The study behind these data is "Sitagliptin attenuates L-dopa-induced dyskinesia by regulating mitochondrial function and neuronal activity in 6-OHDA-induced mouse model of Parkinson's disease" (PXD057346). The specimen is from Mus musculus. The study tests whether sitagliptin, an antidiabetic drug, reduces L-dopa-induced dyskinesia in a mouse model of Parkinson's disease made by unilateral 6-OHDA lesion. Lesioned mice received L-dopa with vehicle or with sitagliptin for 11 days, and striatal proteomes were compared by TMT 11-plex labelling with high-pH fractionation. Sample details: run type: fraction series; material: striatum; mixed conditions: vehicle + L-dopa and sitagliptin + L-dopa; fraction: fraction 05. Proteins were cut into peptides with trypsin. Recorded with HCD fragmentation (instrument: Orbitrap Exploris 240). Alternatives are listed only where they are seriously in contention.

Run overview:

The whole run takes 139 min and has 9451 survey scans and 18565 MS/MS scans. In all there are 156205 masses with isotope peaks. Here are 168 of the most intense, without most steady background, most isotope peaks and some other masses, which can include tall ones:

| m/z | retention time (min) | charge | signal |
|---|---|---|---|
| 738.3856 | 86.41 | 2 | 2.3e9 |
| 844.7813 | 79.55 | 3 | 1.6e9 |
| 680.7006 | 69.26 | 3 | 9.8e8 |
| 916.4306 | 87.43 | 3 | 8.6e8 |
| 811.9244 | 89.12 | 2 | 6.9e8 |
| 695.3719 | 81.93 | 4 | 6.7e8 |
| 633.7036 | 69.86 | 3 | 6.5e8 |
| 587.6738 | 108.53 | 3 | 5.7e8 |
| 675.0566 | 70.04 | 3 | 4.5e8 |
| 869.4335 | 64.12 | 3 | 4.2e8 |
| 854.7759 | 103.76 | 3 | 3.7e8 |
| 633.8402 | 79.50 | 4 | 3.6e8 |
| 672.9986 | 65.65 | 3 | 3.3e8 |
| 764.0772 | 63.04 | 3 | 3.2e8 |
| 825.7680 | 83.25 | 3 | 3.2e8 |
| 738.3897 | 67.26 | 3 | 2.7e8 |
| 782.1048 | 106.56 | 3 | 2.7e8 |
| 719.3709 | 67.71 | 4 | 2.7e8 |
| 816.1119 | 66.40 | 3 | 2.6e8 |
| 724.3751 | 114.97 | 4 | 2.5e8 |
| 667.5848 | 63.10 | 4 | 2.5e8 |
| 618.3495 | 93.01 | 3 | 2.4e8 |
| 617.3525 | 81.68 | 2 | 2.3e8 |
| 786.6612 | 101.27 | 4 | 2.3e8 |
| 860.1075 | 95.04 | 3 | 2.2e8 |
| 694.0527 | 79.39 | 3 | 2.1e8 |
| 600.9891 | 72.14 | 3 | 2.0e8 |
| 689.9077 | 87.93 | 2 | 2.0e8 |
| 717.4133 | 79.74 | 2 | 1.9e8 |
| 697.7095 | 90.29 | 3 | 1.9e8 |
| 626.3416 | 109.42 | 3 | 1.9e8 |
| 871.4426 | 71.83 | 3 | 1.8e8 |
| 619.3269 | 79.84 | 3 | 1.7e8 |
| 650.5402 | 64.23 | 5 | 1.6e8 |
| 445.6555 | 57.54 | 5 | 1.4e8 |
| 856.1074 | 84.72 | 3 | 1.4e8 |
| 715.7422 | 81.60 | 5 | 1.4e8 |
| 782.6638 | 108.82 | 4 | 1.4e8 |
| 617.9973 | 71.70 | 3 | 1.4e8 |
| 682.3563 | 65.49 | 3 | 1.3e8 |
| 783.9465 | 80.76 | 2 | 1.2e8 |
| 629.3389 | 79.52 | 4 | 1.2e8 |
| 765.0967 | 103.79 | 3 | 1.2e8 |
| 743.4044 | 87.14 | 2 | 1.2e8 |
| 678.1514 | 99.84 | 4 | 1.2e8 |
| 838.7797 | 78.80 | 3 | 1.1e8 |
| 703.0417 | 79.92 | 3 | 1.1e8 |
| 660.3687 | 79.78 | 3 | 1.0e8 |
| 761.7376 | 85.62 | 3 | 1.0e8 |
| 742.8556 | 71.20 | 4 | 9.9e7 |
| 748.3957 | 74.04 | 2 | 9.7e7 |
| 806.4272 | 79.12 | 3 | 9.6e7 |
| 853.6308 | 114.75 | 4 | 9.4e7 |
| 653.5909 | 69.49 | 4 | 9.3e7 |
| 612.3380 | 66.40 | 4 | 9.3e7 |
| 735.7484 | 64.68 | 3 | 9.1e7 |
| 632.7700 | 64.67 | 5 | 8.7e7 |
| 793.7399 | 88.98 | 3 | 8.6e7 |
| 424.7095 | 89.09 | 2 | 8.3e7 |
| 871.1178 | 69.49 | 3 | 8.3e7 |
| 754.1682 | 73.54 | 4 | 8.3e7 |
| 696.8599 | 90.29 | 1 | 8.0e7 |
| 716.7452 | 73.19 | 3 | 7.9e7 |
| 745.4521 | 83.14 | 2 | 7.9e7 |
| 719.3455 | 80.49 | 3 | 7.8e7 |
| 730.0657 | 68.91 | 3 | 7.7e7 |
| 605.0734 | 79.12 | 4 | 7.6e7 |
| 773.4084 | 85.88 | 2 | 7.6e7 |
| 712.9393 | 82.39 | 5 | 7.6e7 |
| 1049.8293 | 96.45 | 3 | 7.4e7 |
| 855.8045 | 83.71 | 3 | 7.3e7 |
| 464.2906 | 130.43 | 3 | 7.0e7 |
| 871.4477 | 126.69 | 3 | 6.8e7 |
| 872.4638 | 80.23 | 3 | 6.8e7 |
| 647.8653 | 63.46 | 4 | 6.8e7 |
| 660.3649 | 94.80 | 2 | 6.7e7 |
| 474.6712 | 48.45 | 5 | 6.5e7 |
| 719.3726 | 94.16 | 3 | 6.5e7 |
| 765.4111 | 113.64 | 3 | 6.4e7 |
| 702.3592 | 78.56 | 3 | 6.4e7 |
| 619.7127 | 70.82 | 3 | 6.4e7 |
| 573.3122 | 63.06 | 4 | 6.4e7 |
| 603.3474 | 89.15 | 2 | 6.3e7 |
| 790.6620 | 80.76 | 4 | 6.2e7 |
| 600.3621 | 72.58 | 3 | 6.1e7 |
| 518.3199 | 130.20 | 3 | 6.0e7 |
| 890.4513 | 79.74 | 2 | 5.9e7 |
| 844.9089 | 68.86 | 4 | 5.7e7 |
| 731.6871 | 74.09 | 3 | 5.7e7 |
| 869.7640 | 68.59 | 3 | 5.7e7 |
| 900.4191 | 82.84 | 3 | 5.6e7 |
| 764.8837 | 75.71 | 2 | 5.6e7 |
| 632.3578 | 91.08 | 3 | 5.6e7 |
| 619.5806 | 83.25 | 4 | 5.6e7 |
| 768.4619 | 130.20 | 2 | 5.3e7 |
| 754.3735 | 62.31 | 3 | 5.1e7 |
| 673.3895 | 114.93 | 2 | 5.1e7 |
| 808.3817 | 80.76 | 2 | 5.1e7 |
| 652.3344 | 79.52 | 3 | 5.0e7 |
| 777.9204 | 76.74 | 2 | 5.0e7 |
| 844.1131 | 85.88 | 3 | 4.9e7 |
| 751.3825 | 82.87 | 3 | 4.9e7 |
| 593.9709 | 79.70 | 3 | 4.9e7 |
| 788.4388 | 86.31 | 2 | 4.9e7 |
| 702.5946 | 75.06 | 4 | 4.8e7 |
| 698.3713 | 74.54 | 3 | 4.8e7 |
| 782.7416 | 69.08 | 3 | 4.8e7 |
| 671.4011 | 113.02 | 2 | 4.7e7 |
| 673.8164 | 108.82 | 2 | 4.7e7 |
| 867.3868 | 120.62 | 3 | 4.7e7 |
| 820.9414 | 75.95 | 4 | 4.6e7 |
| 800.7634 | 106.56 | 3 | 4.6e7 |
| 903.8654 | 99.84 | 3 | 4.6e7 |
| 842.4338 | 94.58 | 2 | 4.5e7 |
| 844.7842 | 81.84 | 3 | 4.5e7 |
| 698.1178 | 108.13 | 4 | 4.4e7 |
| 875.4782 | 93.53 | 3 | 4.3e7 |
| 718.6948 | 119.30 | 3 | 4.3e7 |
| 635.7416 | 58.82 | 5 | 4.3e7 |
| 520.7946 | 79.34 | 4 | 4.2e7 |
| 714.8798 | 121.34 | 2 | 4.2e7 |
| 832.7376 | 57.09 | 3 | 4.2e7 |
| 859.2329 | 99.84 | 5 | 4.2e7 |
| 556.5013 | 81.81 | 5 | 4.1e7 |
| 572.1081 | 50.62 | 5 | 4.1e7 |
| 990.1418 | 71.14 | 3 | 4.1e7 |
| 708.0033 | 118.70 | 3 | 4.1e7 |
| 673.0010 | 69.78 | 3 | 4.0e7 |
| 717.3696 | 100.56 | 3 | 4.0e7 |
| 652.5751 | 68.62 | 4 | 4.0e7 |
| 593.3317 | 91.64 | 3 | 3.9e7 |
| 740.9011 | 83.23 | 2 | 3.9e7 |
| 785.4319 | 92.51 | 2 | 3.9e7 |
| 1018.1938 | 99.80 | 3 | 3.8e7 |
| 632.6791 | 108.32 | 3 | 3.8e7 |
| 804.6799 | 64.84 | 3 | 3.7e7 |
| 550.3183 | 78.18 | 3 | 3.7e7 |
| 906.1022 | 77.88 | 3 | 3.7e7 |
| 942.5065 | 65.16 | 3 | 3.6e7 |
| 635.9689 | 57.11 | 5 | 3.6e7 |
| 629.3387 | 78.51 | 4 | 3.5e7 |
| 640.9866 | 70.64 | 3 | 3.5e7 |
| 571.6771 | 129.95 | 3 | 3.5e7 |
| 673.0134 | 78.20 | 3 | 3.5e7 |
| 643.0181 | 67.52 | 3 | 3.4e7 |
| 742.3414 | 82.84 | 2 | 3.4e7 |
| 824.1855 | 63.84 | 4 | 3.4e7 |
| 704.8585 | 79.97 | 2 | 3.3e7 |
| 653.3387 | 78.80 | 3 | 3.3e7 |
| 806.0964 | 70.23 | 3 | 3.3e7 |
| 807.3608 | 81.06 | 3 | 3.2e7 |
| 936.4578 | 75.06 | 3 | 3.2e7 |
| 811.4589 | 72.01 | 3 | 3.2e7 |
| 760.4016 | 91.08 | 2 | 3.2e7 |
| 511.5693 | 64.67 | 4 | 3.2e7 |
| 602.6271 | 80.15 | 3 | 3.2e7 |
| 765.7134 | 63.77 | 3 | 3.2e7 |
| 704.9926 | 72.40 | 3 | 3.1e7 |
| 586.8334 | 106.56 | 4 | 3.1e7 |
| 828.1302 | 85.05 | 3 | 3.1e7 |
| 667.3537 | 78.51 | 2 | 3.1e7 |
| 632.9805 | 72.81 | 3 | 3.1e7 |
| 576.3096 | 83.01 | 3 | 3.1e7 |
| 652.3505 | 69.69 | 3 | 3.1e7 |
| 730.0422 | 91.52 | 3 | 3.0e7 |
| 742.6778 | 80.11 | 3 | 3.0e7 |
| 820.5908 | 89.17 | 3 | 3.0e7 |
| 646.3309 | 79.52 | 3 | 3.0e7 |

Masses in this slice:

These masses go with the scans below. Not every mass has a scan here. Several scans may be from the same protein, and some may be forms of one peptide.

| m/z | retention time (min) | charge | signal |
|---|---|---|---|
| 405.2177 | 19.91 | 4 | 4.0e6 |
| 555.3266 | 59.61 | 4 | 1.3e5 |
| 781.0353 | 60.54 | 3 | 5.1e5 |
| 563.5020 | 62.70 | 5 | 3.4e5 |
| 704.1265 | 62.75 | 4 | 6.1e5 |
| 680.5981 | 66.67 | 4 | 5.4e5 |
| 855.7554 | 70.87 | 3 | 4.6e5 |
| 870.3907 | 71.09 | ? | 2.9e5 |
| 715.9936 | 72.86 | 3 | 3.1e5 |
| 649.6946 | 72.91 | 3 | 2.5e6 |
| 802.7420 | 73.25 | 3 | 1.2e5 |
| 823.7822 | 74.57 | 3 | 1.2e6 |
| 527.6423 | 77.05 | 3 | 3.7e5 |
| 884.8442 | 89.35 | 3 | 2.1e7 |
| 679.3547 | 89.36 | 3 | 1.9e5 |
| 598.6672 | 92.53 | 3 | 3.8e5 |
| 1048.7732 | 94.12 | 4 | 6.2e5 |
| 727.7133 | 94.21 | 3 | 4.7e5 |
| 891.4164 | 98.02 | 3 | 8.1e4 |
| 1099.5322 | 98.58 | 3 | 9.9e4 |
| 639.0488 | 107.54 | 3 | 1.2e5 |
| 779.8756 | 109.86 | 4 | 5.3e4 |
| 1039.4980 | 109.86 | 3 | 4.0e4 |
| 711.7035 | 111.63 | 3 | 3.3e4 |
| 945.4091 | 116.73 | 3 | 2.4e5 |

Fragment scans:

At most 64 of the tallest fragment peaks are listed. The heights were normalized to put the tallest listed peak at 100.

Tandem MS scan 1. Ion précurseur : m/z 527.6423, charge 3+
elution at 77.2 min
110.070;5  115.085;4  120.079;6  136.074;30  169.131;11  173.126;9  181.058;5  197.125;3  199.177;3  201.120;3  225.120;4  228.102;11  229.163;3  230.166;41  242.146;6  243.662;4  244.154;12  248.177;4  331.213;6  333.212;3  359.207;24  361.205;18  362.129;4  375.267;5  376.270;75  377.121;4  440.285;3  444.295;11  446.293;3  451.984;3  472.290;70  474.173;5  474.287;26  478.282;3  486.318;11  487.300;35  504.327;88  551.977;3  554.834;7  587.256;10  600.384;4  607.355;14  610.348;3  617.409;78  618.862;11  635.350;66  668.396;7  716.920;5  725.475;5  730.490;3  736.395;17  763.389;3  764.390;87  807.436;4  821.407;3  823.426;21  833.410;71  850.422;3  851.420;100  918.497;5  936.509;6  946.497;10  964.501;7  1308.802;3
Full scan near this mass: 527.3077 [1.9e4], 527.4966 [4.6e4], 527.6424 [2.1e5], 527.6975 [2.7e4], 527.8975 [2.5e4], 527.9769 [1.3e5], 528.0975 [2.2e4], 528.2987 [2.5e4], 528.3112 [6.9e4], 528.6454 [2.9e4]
Sequence: [TMT6plex]-ELYESILQK[TMT6plex]
Certainty: 99%
Next best: -
From: Phosphatidate cytidylyltransferase, mitochondrial (Tamm41, Q3TUH1)
Annotation: 136.074: imm Y, 173.126: int SI-CO, 201.120: int SI, 230.166: whole tag, 242.146: int LQ, 244.154: y2-NH3^2, 331.213: a1, 359.207: b1, 376.270: y1, 444.295: a2, 472.290: b2, 486.318: y2-H2O, 487.300: y2-NH3, 504.327: y2, 600.384: y3-NH3, 607.355: a3, 617.409: y3, 635.350: b3, 730.490: y4, 736.395: a4, 764.390: b4, 823.426: a5, 833.410: b5-H2O, 851.420: b5, 936.509: a6, 946.497: b6-H2O, 964.501: b6

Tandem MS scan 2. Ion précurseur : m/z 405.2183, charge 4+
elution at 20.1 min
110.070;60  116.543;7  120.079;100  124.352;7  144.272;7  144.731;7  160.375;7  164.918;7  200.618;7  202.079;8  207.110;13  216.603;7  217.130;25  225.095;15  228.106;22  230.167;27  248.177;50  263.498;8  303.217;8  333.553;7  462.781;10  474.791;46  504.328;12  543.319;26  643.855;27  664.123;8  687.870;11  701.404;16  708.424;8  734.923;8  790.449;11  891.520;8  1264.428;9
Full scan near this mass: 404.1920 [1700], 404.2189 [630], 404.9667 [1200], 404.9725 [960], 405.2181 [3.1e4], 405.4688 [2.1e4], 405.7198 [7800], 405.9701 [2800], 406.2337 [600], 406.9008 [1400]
Sequence: no reliable match

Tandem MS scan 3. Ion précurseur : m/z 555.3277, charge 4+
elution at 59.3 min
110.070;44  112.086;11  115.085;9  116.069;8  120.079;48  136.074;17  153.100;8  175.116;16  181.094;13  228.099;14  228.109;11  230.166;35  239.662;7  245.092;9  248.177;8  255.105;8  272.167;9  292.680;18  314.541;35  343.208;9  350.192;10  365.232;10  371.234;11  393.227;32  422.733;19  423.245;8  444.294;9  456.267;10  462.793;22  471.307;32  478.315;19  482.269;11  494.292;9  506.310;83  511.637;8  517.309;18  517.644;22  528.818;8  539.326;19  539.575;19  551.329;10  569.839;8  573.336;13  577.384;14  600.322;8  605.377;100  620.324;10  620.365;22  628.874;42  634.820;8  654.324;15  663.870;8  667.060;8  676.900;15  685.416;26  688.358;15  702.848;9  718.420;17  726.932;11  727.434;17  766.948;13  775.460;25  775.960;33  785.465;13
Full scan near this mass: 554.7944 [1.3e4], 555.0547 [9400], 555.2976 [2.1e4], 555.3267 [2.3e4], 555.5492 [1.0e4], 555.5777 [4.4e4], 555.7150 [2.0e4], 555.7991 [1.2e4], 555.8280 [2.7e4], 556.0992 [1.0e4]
Sequence: [TMT6plex]-YIVPM[Oxidation]ITVDGK[TMT6plex]RVPR
Certainty: 99%
Next best: -
From: Aldo-keto reductase family 1 member A1 (Akr1a1, Q9JII6)
Annotation: 112.086: imm R-NH3, 136.074: imm Y, 175.116: y1, 230.166: whole tag, 245.092: int PM[Oxidation], 272.167: y2, 314.541: y6^3, 365.232: a1, 371.234: y3, 393.227: b1, 462.793: y6-NH3^2, 471.307: y6^2, 478.315: a2, 506.310: b2, 528.818: y7^2, 539.326: precursor-CH4SO^4, 539.575: precursor-CH4SO^4 iso1, 569.839: y8-NH3^2, 577.384: a3, 605.377: b3, 620.365: y9-NH3^2, 628.874: y9^2, 676.900: y10-NH3^2, 685.416: y10^2, 785.465: b5-CH4SO

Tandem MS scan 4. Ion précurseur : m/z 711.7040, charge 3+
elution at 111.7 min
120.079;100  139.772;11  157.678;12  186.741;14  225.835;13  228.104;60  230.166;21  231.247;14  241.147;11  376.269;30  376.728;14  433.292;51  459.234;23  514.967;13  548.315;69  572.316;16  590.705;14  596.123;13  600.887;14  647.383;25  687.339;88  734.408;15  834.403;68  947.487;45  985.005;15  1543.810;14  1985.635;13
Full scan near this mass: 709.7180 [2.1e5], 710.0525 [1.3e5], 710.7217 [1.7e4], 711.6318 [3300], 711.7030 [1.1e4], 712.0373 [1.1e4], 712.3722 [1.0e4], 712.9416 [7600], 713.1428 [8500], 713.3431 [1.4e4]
Sequence: [TMT6plex]-GGDIN[Deamidated]FLFTGFSVN[Deamidated]GK[TMT6plex]
Certainty: 99%
Next best: -
From: BOS complex subunit NOMO1 (Nomo1, Q6GQT9)
Annotation: 120.079: imm F, 230.166: whole tag, 376.269: y1, 433.292: y2, 459.234: b3, 548.315: y3, 572.316: b4, 647.383: y4, 687.339: b5, 734.408: y5, 834.403: b6, 947.487: b7

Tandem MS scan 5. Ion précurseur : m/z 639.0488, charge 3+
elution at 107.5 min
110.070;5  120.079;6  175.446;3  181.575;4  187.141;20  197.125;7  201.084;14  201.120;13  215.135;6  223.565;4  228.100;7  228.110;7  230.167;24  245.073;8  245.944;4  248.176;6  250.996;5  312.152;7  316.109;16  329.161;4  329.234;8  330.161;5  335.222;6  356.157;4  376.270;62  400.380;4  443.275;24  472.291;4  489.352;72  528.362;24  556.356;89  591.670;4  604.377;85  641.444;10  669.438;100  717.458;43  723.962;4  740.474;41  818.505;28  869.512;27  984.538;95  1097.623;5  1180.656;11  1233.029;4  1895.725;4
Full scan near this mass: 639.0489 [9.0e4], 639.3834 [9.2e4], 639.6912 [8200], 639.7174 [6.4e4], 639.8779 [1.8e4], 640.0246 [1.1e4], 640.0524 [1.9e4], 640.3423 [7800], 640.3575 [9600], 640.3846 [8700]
Sequence: [TMT6plex]-VGGILAEDLTLDLK[TMT6plex]
Certainty: 99%
Next best: -
From: Adenomatous polyposis coli protein (Apc, Q61315)
Annotation: 187.141: int LT-CO, 197.125: int LT-H2O, 201.084: int AE, 215.135: int LT, 230.167: whole tag, 245.073: int ED, 312.152: int DLT-H2O, 316.109: int AED, 329.234: b1, 330.161: int DLT, 376.270: y1, 443.275: b3, 489.352: y2, 528.362: a4, 556.356: b4, 604.377: y3, 641.444: a5, 669.438: b5, 717.458: y4, 740.474: b6, 818.505: y5, 869.512: b7, 984.538: b8, 1097.623: b9, 1180.656: b10-H2O

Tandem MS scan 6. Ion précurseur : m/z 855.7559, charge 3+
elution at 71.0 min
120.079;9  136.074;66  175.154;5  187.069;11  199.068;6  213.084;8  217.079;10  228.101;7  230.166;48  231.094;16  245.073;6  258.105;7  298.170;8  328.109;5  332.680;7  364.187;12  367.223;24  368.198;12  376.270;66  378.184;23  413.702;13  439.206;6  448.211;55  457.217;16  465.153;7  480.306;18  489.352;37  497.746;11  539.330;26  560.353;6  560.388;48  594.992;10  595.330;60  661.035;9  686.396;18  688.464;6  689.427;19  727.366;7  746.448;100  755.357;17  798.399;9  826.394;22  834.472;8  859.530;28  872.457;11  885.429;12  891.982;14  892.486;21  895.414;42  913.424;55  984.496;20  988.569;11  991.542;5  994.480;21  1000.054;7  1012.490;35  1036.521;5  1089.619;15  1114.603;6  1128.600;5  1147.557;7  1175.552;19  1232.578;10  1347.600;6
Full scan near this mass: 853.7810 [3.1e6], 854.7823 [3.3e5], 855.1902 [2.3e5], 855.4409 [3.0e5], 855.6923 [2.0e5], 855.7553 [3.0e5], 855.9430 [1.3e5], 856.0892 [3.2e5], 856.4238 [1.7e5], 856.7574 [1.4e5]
Sequence: [TMT6plex]-HIDC[Carbamidomethyl]ASVYGN[Deamidated]ETEIGEALK[TMT6plex]
Certainty: 98%
Next best: -
From: Aldo-keto reductase family 1 member A1 (Akr1a1, Q9JII6)
Annotation: 136.074: imm Y, 187.069: int GE, 213.084: int ET-H2O, 217.079: int N[Deamidated]E-CO, 230.166: whole tag, 231.094: int ET, 245.073: int N[Deamidated]E, 258.105: int GEA, 298.170: b3^2, 367.223: b1, 376.270: y1, 378.184: b4^2, 413.702: b5^2, 448.211: b6-H2O^2, 457.217: b6^2, 465.153: int YGN[Deamidated]E, 480.306: b2, 489.352: y2, 497.746: b7-H2O^2, 560.388: y3, 595.330: b3, 689.427: y4, 727.366: a4, 746.448: y5, 755.357: b4, 798.399: a5, 826.394: b5, 859.530: y6, 885.429: a6, 895.414: b6-H2O, 913.424: b6, 984.496: a7, 988.569: y7, 994.480: b7-H2O, 1012.490: b7, 1089.619: y8, 1147.557: a8, 1175.552: b8, 1232.578: b9, 1347.600: b10

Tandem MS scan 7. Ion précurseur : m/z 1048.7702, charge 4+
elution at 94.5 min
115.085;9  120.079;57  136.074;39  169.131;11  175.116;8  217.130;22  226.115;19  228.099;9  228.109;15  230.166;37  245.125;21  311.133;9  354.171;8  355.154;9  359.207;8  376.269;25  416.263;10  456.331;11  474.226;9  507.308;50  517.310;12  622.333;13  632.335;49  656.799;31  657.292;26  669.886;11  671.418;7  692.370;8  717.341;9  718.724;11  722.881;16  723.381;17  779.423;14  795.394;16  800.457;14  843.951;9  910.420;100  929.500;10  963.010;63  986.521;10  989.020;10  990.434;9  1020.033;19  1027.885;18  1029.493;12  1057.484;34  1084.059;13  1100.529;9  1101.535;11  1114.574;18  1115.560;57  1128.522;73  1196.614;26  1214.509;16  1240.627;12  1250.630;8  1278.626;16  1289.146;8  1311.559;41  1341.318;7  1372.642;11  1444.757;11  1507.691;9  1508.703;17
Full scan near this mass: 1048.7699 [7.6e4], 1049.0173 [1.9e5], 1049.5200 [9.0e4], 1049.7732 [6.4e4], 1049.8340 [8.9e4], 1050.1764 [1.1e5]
Sequence: [TMT6plex]-SVTDYDFAPFLNNSPQQNPAAQLPARQQEIDMK[TMT6plex]
Certainty: 99%
Next best: -
From: Unconventional myosin-VI (Myo6, Q64331)
Annotation: 120.079: imm F, 136.074: imm Y, 217.130: int PF-CO, 226.115: int PQ, 230.166: whole tag, 245.125: int PF, 354.171: int PQQ, 359.207: y4-H2O^2, 376.269: y1, 416.263: b2, 507.308: y2, 517.310: b3, 622.333: y3, 632.335: b4, 722.881: y10^2, 723.381: y10^2 iso1, 779.423: y11^2, 795.394: b5, 910.420: b6, 963.010: y15^2, 1020.033: y16^2, 1029.493: a7, 1057.484: b7, 1084.059: y17^2, 1100.529: a8, 1101.535: a8 iso1, 1128.522: b8, 1196.614: y19^2, 1372.642: b10, 1444.757: y10

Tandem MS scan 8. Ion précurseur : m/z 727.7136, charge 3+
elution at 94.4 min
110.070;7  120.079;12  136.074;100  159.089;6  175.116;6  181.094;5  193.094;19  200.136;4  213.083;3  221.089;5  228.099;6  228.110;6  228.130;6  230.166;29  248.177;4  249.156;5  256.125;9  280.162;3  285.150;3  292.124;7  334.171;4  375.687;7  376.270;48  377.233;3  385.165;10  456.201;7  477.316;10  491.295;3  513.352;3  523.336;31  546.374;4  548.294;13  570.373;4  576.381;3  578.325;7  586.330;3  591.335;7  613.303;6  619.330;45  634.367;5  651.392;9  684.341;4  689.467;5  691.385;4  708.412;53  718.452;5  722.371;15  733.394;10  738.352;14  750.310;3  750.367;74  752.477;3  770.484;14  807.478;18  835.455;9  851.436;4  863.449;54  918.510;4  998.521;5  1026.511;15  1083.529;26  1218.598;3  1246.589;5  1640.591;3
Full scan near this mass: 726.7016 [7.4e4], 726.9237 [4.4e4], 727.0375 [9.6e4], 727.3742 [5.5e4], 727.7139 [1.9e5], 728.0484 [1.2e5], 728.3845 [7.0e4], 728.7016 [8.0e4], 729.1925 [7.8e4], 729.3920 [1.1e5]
Sequence: [TMT6plex]-FGNAMLYGYQVGQFK[TMT6plex]
Certainty: 99%
Next best: -
From: Serine beta-lactamase-like protein LACTB, mitochondrial (Lactb, Q9EP89)
Annotation: 120.079: imm F, 136.074: imm Y, 193.094: int YG-CO, 200.136: int QV-CO, 221.089: int YG, 228.130: int QV, 230.166: whole tag, 285.150: int QVG, 292.124: int YQ, 334.171: int LYG, 376.270: y1, 377.233: b1, 523.336: y2, 548.294: b3, 591.335: a4, 619.330: b4, 634.367: y3-NH3, 651.392: y3, 691.385: y4-NH3, 708.412: y4, 722.371: a5, 750.367: b5, 807.478: y5, 835.455: a6, 863.449: b6, 918.510: y6-NH3, 998.521: a7, 1026.511: b7, 1083.529: b8, 1218.598: a9, 1246.589: b9

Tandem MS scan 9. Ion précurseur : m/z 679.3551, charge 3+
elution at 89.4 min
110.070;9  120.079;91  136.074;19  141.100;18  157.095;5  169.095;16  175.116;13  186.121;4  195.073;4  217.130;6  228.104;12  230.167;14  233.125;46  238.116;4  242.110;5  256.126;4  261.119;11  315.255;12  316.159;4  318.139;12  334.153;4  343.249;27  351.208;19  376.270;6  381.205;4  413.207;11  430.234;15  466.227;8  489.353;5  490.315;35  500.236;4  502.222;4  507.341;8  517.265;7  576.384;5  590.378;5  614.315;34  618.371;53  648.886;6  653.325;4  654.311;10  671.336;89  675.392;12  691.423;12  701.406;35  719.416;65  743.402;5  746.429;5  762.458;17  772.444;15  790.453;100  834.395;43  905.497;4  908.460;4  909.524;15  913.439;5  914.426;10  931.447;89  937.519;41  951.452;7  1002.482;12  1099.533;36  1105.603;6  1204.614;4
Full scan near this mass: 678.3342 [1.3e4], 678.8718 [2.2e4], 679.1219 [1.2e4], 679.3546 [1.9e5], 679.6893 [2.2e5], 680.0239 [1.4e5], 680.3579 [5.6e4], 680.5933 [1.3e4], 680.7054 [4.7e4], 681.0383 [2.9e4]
Sequence: [TMT6plex]-LFQTAFPAPYGPSPASR
Certainty: 99%
Next best: -
From: TAF6-like RNA polymerase II p300/CBP-associated factor-associated factor 65 kDa subunit 6L (Taf6l, Q8R2K4)
Annotation: 120.079: imm F, 136.074: imm Y, 141.100: int PA-CO, 169.095: int PA, 175.116: y1, 230.167: whole tag, 233.125: int PY-CO, 238.116: int SPA-H2O, 242.110: int GPS, 256.126: int SPA, 261.119: int PY, 315.255: a1, 316.159: y3-NH3, 318.139: int PYG, 343.249: b1, 413.207: y4-NH3, 430.234: y4, 466.227: y9^2, 490.315: b2, 500.236: y5-NH3, 502.222: int PYGPS, 517.265: y5, 590.378: a3, 614.315: y6, 618.371: b3, 653.325: y7-H2O, 654.311: y7-NH3, 671.336: y7, 691.423: a4, 701.406: b4-H2O, 719.416: b4, 762.458: a5, 772.444: b5-H2O, 790.453: b5, 834.395: y8, 909.524: a6, 913.439: y9-H2O, 914.426: y9-NH3, 931.447: y9, 937.519: b6, 1002.482: y10, 1099.533: y11, 1105.603: b8

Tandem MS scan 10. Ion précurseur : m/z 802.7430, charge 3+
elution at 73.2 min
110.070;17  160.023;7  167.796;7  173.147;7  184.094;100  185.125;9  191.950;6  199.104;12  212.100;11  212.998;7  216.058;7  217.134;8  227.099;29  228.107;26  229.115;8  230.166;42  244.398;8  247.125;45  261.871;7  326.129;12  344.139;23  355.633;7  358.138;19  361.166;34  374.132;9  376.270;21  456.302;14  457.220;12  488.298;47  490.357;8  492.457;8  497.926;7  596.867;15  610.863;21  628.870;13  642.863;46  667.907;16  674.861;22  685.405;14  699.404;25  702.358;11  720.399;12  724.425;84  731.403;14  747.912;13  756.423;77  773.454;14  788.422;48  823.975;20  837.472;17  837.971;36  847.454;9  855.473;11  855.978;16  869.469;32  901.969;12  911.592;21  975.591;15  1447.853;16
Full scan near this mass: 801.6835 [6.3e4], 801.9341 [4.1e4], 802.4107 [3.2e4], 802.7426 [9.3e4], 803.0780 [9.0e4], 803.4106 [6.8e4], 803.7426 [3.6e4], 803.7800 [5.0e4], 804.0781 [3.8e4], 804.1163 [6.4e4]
Sequence: no peptide assigned

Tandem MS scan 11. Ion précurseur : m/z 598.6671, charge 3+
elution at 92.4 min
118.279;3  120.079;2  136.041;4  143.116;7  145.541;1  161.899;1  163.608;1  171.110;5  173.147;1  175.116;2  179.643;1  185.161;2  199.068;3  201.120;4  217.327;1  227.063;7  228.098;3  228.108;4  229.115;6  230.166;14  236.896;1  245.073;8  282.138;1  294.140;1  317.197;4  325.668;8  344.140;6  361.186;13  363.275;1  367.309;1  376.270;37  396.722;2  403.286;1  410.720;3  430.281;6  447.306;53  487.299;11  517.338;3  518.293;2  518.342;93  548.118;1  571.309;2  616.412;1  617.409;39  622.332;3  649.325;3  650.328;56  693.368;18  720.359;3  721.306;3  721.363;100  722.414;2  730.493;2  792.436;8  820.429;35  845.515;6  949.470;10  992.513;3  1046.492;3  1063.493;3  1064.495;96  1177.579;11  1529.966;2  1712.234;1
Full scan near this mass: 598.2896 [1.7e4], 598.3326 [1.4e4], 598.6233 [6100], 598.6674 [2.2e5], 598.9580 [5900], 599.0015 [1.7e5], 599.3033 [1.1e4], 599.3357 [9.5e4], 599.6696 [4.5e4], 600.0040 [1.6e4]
Sequence: [TMT6plex]-VQEAYEDLLQK[TMT6plex]
Certainty: 99%
Next best: -
From: X-linked retinitis pigmentosa GTPase regulator-interacting protein 1 (Rpgrip1, Q9EPQ2)
Annotation: 230.166: whole tag, 376.270: y1, 487.299: y2-NH3, 617.409: y3, 730.493: y4, 792.436: a5, 820.429: b5, 845.515: y5, 949.470: b6, 1046.492: b7-H2O, 1064.495: b7, 1177.579: b8

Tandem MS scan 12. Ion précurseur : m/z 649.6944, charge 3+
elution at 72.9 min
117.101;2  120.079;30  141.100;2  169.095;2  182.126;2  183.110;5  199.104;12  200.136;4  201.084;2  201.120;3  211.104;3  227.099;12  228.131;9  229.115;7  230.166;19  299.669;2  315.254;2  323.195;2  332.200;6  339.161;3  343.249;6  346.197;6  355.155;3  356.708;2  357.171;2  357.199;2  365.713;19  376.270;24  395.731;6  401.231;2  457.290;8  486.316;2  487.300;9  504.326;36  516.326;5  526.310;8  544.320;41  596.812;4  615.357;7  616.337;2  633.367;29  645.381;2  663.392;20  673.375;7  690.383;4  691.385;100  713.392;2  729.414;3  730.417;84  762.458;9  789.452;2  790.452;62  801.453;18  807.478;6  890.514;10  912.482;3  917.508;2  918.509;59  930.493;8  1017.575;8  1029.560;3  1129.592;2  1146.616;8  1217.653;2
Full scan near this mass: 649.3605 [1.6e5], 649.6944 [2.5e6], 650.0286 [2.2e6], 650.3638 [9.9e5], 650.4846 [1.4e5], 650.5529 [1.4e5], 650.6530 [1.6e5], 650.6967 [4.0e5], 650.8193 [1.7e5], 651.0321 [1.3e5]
Sequence: [TMT6plex]-LNSFVQVEAPEQK[TMT6plex]
Certainty: 99%
Next best: -
From: Adenomatous polyposis coli protein (Apc, Q61315)
Annotation: 120.079: imm F, 141.100: int AP-CO, 169.095: int AP, 199.104: int PE-CO, 200.136: int VQ-CO, 201.084: int EA, 201.120: int VE-CO, 211.104: int VE-H2O, 227.099: int PE, 228.131: int VQ, 229.115: int VE, 230.166: whole tag, 315.254: a1, 339.161: int QVE-H2O, 343.249: b1, 355.155: int PEQ, 356.708: y4-H2O^2, 357.171: int QVE, 357.199: y4-NH3^2, 365.713: y4^2, 376.270: y1, 401.231: y5^2, 457.290: b2, 486.316: y2-H2O, 487.300: y2-NH3, 504.326: y2, 516.326: a3, 526.310: b3-H2O, 544.320: b3, 615.357: y3-H2O, 616.337: y3-NH3, 633.367: y3, 663.392: a4, 673.375: b4-H2O, 691.385: b4, 713.392: y4-NH3, 730.417: y4, 762.458: a5, 790.452: b5, 801.453: y5, 890.514: a6, 912.482: y6-H2O, 918.509: b6, 930.493: y6, 1017.575: b7, 1029.560: y7, 1129.592: b8-NH3, 1146.616: b8, 1217.653: b9

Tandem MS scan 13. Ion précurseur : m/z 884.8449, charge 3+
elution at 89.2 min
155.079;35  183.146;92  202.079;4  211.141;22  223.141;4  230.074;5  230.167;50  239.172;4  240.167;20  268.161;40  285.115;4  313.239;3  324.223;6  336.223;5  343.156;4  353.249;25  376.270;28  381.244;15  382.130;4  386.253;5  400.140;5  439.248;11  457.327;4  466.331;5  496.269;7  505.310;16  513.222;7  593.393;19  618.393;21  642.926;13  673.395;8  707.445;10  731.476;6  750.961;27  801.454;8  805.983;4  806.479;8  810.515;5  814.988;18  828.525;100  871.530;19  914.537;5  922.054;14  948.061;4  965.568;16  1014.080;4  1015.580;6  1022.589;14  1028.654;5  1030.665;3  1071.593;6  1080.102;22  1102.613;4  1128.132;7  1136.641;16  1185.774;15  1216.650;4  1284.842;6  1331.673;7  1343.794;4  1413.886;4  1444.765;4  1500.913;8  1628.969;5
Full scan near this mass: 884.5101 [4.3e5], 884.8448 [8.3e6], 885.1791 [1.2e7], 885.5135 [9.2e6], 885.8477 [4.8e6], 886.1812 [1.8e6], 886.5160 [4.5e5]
Sequence: no reliable match

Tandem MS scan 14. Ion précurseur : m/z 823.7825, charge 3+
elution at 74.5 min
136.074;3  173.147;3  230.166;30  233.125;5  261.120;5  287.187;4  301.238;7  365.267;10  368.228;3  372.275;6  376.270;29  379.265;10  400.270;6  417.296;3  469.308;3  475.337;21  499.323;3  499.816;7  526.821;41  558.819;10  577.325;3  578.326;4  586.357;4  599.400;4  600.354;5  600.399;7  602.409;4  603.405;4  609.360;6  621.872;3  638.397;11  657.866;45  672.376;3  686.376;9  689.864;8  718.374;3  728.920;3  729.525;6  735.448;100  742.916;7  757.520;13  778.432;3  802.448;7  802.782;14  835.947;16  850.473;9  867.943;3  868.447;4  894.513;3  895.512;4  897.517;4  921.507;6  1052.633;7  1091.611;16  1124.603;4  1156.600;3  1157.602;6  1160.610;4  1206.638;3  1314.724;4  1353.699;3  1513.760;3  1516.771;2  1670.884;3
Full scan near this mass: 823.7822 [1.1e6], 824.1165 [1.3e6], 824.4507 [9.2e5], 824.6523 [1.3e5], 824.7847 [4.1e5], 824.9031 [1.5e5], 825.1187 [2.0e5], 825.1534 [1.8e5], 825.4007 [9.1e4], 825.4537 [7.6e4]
Sequence: [TMT6plex]-GLK[TMT6plex]PM[Oxidation]DFN[Deamidated]GLADPYVK[TMT6plex]
Certainty: 98%
Next best: -
From: Double C2-like domain-containing protein alpha (Doc2a, Q7TNF0)
Annotation: 136.074: imm Y, 230.166: whole tag, 233.125: int PY-CO, 261.120: int PY, 287.187: b1, 368.228: y4^2, 372.275: a2, 376.270: y1, 379.265: b3^2, 400.270: b2, 475.337: y2, 558.819: b6^2, 638.397: y3, 689.864: b8^2, 718.374: b9^2, 729.525: a3, 735.448: y4, 757.520: b3, 802.448: precursor-CH4SO^3, 802.782: precursor-CH4SO^3 iso1, 850.473: y5, 867.943: b12^2, 868.447: b12^2 iso1, 921.507: y6, 1052.633: b6-CH4SO, 1091.611: y8, 1206.638: y9, 1314.724: b8-CH4SO, 1353.699: y10, 1670.884: b12-CH4SO

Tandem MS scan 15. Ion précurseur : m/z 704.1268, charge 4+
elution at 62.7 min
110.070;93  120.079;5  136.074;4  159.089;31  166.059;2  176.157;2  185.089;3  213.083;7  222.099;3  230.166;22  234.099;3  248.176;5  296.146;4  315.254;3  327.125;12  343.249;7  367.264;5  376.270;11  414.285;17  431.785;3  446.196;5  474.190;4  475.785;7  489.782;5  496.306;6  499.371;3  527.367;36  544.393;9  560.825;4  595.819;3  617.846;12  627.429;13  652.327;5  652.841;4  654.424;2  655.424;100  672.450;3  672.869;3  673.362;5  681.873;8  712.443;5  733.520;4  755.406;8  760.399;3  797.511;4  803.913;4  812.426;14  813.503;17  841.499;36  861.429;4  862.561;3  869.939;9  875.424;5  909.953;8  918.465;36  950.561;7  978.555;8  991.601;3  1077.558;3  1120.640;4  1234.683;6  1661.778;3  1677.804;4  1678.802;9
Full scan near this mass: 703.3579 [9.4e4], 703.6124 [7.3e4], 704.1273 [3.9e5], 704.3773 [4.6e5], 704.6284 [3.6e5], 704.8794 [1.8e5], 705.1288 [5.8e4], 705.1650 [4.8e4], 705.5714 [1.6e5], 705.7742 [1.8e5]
Sequence: [TMT6plex]-LALQWHPDNFQNEEEK[TMT6plex]K[TMT6plex]
Certainty: 99%
Next best: -
From: DnaJ homolog subfamily C member 3 (Dnajc3, Q91YW3)
Annotation: 110.070: imm H, 120.079: imm F, 159.089: imm W, 185.089: int PD-CO, 213.083: int PD, 230.166: whole tag, 315.254: a1, 327.125: int PDN, 343.249: b1, 367.264: y2^2, 376.270: y1, 414.285: b2, 431.785: y3^2, 474.190: int PDNF, 489.782: b6^2, 496.306: y4^2, 499.371: a3, 527.367: b3, 560.825: y5^2, 595.819: b8^2, 617.846: y6^2, 627.429: a4, 652.841: b9^2, 655.424: b4, 672.869: y7-H2O^2, 673.362: y7-NH3^2, 681.873: y7^2, 733.520: y2, 755.406: y8^2, 803.913: y9-NH3^2, 812.426: y9^2, 813.503: a5, 841.499: b5, 861.429: y10-NH3^2, 862.561: y3, 869.939: y10^2, 909.953: y11-NH3^2, 918.465: y11^2, 950.561: a6, 978.555: b6, 991.601: y4, 1120.640: y5, 1234.683: y6

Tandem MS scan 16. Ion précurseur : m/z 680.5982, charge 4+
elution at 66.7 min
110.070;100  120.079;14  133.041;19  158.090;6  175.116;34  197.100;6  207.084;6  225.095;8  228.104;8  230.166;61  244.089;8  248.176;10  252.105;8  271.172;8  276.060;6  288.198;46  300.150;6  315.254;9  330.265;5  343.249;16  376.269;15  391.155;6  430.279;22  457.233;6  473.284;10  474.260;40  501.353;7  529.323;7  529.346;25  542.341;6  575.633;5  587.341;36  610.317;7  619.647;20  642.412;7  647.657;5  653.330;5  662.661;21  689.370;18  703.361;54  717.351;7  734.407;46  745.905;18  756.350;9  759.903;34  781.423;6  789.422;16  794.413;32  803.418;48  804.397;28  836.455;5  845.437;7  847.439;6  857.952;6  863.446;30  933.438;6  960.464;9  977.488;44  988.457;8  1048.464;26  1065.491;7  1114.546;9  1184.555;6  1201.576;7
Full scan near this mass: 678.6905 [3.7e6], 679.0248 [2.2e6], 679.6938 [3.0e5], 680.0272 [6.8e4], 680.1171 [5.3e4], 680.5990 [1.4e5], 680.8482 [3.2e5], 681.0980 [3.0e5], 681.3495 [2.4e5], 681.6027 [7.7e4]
Sequence: [TMT6plex]-ISVC[Carbamidomethyl]DEDK[TMT6plex]LSHNEFIGEIR
Certainty: 99%
Next best: -
From: Double C2-like domain-containing protein alpha (Doc2a, Q7TNF0)
Annotation: 110.070: imm H, 120.079: imm F, 133.041: imm C(cam), 158.090: y1-NH3, 175.116: y1, 197.100: int SH-CO, 207.084: int SH-H2O, 225.095: int SH, 230.166: whole tag, 244.089: int NE, 252.105: int HN, 271.172: y2-NH3, 276.060: int C[Carbamidomethyl]D, 288.198: y2, 300.150: int IGE, 315.254: a1, 343.249: b1, 391.155: int NEF, 430.279: b2, 457.233: y4-NH3, 473.284: int DK[TMT6plex], 474.260: y4, 501.353: a3, 529.346: b3, 587.341: y5, 619.647: b12^3, 662.661: b13^3, 689.370: b4, 703.361: b8^2, 717.351: int DEDK[TMT6plex], 734.407: y6, 759.903: b9^2, 794.413: b10-H2O^2, 803.418: b10^2, 804.397: b5, 836.455: y12^2, 845.437: y7-H2O, 863.446: y7, 933.438: b6, 960.464: y8-NH3, 977.488: y8, 1048.464: b7, 1114.546: y9, 1184.555: y10-NH3, 1201.576: y10

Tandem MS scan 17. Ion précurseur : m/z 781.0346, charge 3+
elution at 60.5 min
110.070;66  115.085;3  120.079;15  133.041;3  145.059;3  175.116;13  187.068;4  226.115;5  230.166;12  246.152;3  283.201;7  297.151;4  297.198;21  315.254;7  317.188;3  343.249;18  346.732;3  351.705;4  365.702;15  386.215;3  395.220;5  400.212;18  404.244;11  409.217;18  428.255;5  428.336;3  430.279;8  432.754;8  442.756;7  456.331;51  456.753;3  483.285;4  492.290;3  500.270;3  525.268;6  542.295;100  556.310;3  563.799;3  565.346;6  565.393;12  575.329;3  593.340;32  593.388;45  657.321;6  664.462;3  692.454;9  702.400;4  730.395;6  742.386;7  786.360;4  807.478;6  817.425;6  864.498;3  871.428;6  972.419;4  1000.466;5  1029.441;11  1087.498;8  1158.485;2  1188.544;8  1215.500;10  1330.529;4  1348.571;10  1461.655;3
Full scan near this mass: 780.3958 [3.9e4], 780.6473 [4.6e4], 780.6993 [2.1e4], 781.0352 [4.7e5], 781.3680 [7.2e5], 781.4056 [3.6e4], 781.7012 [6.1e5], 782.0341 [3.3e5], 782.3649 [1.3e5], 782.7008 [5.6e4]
Sequence: not identified

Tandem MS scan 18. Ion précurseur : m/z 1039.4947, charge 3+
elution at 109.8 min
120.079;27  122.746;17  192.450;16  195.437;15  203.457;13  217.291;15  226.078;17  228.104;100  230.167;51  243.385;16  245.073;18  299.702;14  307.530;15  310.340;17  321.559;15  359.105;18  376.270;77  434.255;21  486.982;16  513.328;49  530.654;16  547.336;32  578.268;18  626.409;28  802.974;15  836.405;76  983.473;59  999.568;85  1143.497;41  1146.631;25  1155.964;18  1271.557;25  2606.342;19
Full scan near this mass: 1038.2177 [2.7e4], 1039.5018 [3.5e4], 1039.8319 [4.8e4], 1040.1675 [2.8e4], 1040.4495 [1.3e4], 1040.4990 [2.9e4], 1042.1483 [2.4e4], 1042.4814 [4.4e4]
Sequence: [TMT6plex]-GFIC[Carbamidomethyl]EFC[Carbamidomethyl]QNEEDVIFPFELHK[TMT6plex]
Certainty: 99%
Next best: -
From: Run domain Beclin-1-interacting and cysteine-rich domain-containing protein (Rubcn, Q80U62)
Annotation: 120.079: imm F, 230.167: whole tag, 245.073: int ED, 376.270: y1, 434.255: b2, 513.328: y2, 547.336: b3, 626.409: y3, 836.405: b5, 983.473: b6, 999.568: y6, 1143.497: b7, 1146.631: y7, 1271.557: b8

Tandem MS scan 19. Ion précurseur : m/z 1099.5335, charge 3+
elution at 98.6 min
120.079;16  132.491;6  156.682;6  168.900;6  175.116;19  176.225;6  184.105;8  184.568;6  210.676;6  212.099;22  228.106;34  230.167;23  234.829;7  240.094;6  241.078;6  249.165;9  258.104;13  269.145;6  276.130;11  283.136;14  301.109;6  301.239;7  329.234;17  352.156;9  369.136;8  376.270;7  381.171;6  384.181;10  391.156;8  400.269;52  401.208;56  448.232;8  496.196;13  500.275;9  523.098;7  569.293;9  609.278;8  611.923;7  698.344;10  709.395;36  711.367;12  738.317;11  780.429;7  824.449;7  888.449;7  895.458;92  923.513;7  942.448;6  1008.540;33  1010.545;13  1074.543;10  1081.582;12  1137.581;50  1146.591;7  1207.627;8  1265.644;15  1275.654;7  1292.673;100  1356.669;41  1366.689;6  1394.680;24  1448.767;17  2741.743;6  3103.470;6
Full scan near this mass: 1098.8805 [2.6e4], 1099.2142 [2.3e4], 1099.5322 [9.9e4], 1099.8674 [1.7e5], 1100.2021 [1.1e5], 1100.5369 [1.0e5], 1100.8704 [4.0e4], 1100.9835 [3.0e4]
Sequence: [TMT6plex]-VAPPN[Deamidated]ADLEQEFQDGVPNASVIM[Oxidation]QVPER
Certainty: 98%
Next best: -
From: Mitochondrial fission factor (Mff, Q6PCP5)
Annotation: 120.079: imm F, 175.116: y1, 184.105: int PN-CO, 212.099: int PN, 230.167: whole tag, 240.094: int EQ-H2O, 258.104: int EQ, 276.130: int FQ, 283.136: int PNA, 301.109: int QDG, 301.239: a1, 329.234: b1, 381.171: int APPN[Deamidated], 384.181: y3-NH3, 391.156: int FQD, 400.269: b2, 401.208: y3, 496.196: int PPN[Deamidated]AD, 500.275: y4, 609.278: int PPN[Deamidated]ADL, 709.395: b5, 711.367: y6-CH4SO, 780.429: b6, 824.449: y7-CH4SO, 888.449: y7, 895.458: b7, 923.513: y8-CH4SO, 1008.540: b8, 1010.545: y9-CH4SO, 1074.543: y9, 1081.582: y10-CH4SO, 1137.581: b9, 1265.644: b10, 1292.673: y12-CH4SO, 1356.669: y12, 1366.689: a11, 1394.680: b11, 1448.767: y14-CH4SO

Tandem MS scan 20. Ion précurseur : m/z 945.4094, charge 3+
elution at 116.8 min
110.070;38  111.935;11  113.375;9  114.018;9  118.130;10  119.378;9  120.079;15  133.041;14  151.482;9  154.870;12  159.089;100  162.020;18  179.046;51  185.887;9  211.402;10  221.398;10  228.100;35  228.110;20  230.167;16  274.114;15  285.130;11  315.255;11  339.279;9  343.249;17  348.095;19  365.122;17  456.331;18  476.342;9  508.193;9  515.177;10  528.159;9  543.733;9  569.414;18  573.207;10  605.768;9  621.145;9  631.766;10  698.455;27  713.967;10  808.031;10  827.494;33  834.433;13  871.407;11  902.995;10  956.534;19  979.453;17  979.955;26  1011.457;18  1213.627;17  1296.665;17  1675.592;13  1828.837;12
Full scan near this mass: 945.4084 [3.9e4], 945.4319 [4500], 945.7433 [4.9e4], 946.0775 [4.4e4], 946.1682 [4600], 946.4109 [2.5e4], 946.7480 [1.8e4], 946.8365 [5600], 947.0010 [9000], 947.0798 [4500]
Sequence: [TMT6plex]-ILLEEEQEM[Oxidation]FHDFDYVADWC[Carbamidomethyl]
Certainty: 90%
Next best: -
From: Serine/threonine-protein kinase N2 (Pkn2, Q8BWW9)
Annotation: 110.070: imm H, 120.079: imm F, 133.041: imm C(cam), 159.089: imm W, 179.046: y1, 230.167: whole tag, 285.130: int FH, 315.255: a1, 343.249: b1, 365.122: y2, 456.331: b2, 515.177: int HDFD, 569.414: b3, 698.455: b4, 827.494: b5, 871.407: b12-H2O^2, 956.534: b6, 1011.457: b14^2, 1213.627: b8, 1296.665: b9-CH4SO

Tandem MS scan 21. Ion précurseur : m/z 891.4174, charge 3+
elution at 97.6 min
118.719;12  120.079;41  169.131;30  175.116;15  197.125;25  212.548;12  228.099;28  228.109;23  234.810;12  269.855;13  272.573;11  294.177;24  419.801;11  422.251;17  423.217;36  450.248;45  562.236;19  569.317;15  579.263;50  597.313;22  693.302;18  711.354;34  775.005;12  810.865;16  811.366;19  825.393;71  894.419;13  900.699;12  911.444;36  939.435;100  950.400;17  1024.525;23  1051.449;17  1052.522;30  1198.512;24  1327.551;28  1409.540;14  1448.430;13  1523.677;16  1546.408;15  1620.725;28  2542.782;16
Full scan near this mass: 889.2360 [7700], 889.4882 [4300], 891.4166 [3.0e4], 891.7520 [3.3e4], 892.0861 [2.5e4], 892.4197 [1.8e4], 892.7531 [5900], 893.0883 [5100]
Sequence: [TMT6plex]-GYFNNNIPPVEFTQENPFC[Carbamidomethyl]R
Certainty: 99%
Next best: -
From: Nuclear pore complex protein Nup54 (Nup54, Q8BTS4)
Annotation: 120.079: imm F, 169.131: int PV-CO, 175.116: y1, 197.125: int PV, 294.177: int PPV, 422.251: a2, 423.217: int PPVE, 450.248: b2, 562.236: y4-NH3, 569.317: a3, 579.263: y4, 597.313: b3, 693.302: y5, 711.354: b4, 810.865: y13^2, 811.366: y13^2 iso1, 825.393: b5, 911.444: a6, 939.435: b6, 950.400: y7, 1024.525: a7, 1051.449: y8, 1052.522: b7, 1198.512: y9, 1327.551: y10, 1523.677: y12, 1620.725: y13

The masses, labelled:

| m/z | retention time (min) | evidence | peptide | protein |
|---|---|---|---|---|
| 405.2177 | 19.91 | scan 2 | unassigned | - |
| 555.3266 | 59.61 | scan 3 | [TMT6plex]-YIVPM[Oxidation]ITVDGK[TMT6plex]RVPR | Akr1a1 |
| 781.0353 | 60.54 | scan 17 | unassigned | - |
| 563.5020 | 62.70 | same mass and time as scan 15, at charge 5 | [TMT6plex]-LALQWHPDNFQNEEEK[TMT6plex]K[TMT6plex] | Dnajc3 |
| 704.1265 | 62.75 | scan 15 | [TMT6plex]-LALQWHPDNFQNEEEK[TMT6plex]K[TMT6plex] | Dnajc3 |
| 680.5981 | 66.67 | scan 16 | [TMT6plex]-ISVC[Carbamidomethyl]DEDK[TMT6plex]LSHNEFIGEIR | Doc2a |
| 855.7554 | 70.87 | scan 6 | [TMT6plex]-HIDC[Carbamidomethyl]ASVYGN[Deamidated]ETEIGEALK[TMT6plex] | Akr1a1 |
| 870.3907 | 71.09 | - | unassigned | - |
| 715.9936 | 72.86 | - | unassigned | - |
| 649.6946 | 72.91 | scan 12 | [TMT6plex]-LNSFVQVEAPEQK[TMT6plex] | Apc |
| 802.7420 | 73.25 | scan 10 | unassigned | - |
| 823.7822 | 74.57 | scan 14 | [TMT6plex]-GLK[TMT6plex]PM[Oxidation]DFN[Deamidated]GLADPYVK[TMT6plex] | Doc2a |
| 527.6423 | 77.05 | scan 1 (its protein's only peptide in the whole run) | [TMT6plex]-ELYESILQK[TMT6plex] | Tamm41 (rests on one peptide) |
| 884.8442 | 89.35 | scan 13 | unassigned | - |
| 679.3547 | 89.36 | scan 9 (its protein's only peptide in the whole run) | [TMT6plex]-LFQTAFPAPYGPSPASR | Taf6l (rests on one peptide) |
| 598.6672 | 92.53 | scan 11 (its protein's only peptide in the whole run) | [TMT6plex]-VQEAYEDLLQK[TMT6plex] | Rpgrip1 (rests on one peptide) |
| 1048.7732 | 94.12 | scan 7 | [TMT6plex]-SVTDYDFAPFLNNSPQQNPAAQLPARQQEIDMK[TMT6plex] | Myo6 |
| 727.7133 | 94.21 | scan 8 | [TMT6plex]-FGNAMLYGYQVGQFK[TMT6plex] | Lactb |
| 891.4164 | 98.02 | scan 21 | [TMT6plex]-GYFNNNIPPVEFTQENPFC[Carbamidomethyl]R | Nup54 |
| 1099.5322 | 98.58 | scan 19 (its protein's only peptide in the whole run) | [TMT6plex]-VAPPN[Deamidated]ADLEQEFQDGVPNASVIM[Oxidation]QVPER | Mff (rests on one peptide) |
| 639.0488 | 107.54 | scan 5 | [TMT6plex]-VGGILAEDLTLDLK[TMT6plex] | Apc |
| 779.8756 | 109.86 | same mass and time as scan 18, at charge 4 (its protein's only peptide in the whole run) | [TMT6plex]-GFIC[Carbamidomethyl]EFC[Carbamidomethyl]QNEEDVIFPFELHK[TMT6plex] | Rubcn (rests on one peptide) |
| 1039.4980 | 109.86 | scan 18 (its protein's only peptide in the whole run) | [TMT6plex]-GFIC[Carbamidomethyl]EFC[Carbamidomethyl]QNEEDVIFPFELHK[TMT6plex] | Rubcn (rests on one peptide) |
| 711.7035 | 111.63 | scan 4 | [TMT6plex]-GGDIN[Deamidated]FLFTGFSVN[Deamidated]GK[TMT6plex] | Nomo1 |
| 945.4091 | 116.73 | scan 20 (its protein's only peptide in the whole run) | [TMT6plex]-ILLEEEQEM[Oxidation]FHDFDYVADWC[Carbamidomethyl] | Pkn2 (rests on one peptide) |

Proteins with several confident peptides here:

- Scans 3 and 6: 2 peptides of Aldo-keto reductase family 1 member A1 (Akr1a1, Q9JII6). These scans cover residues 43-61 and 298-312 of its 325 residues.
- Scans 5 and 12: 2 peptides of Adenomatous polyposis coli protein (Apc, Q61315). These scans cover residues 2067-2080 and 2724-2736 of its 2845 residues.
- Scans 14 and 16: 2 peptides of Double C2-like domain-containing protein alpha (Doc2a, Q7TNF0). These scans cover residues 120-135 and 182-200 of its 405 residues.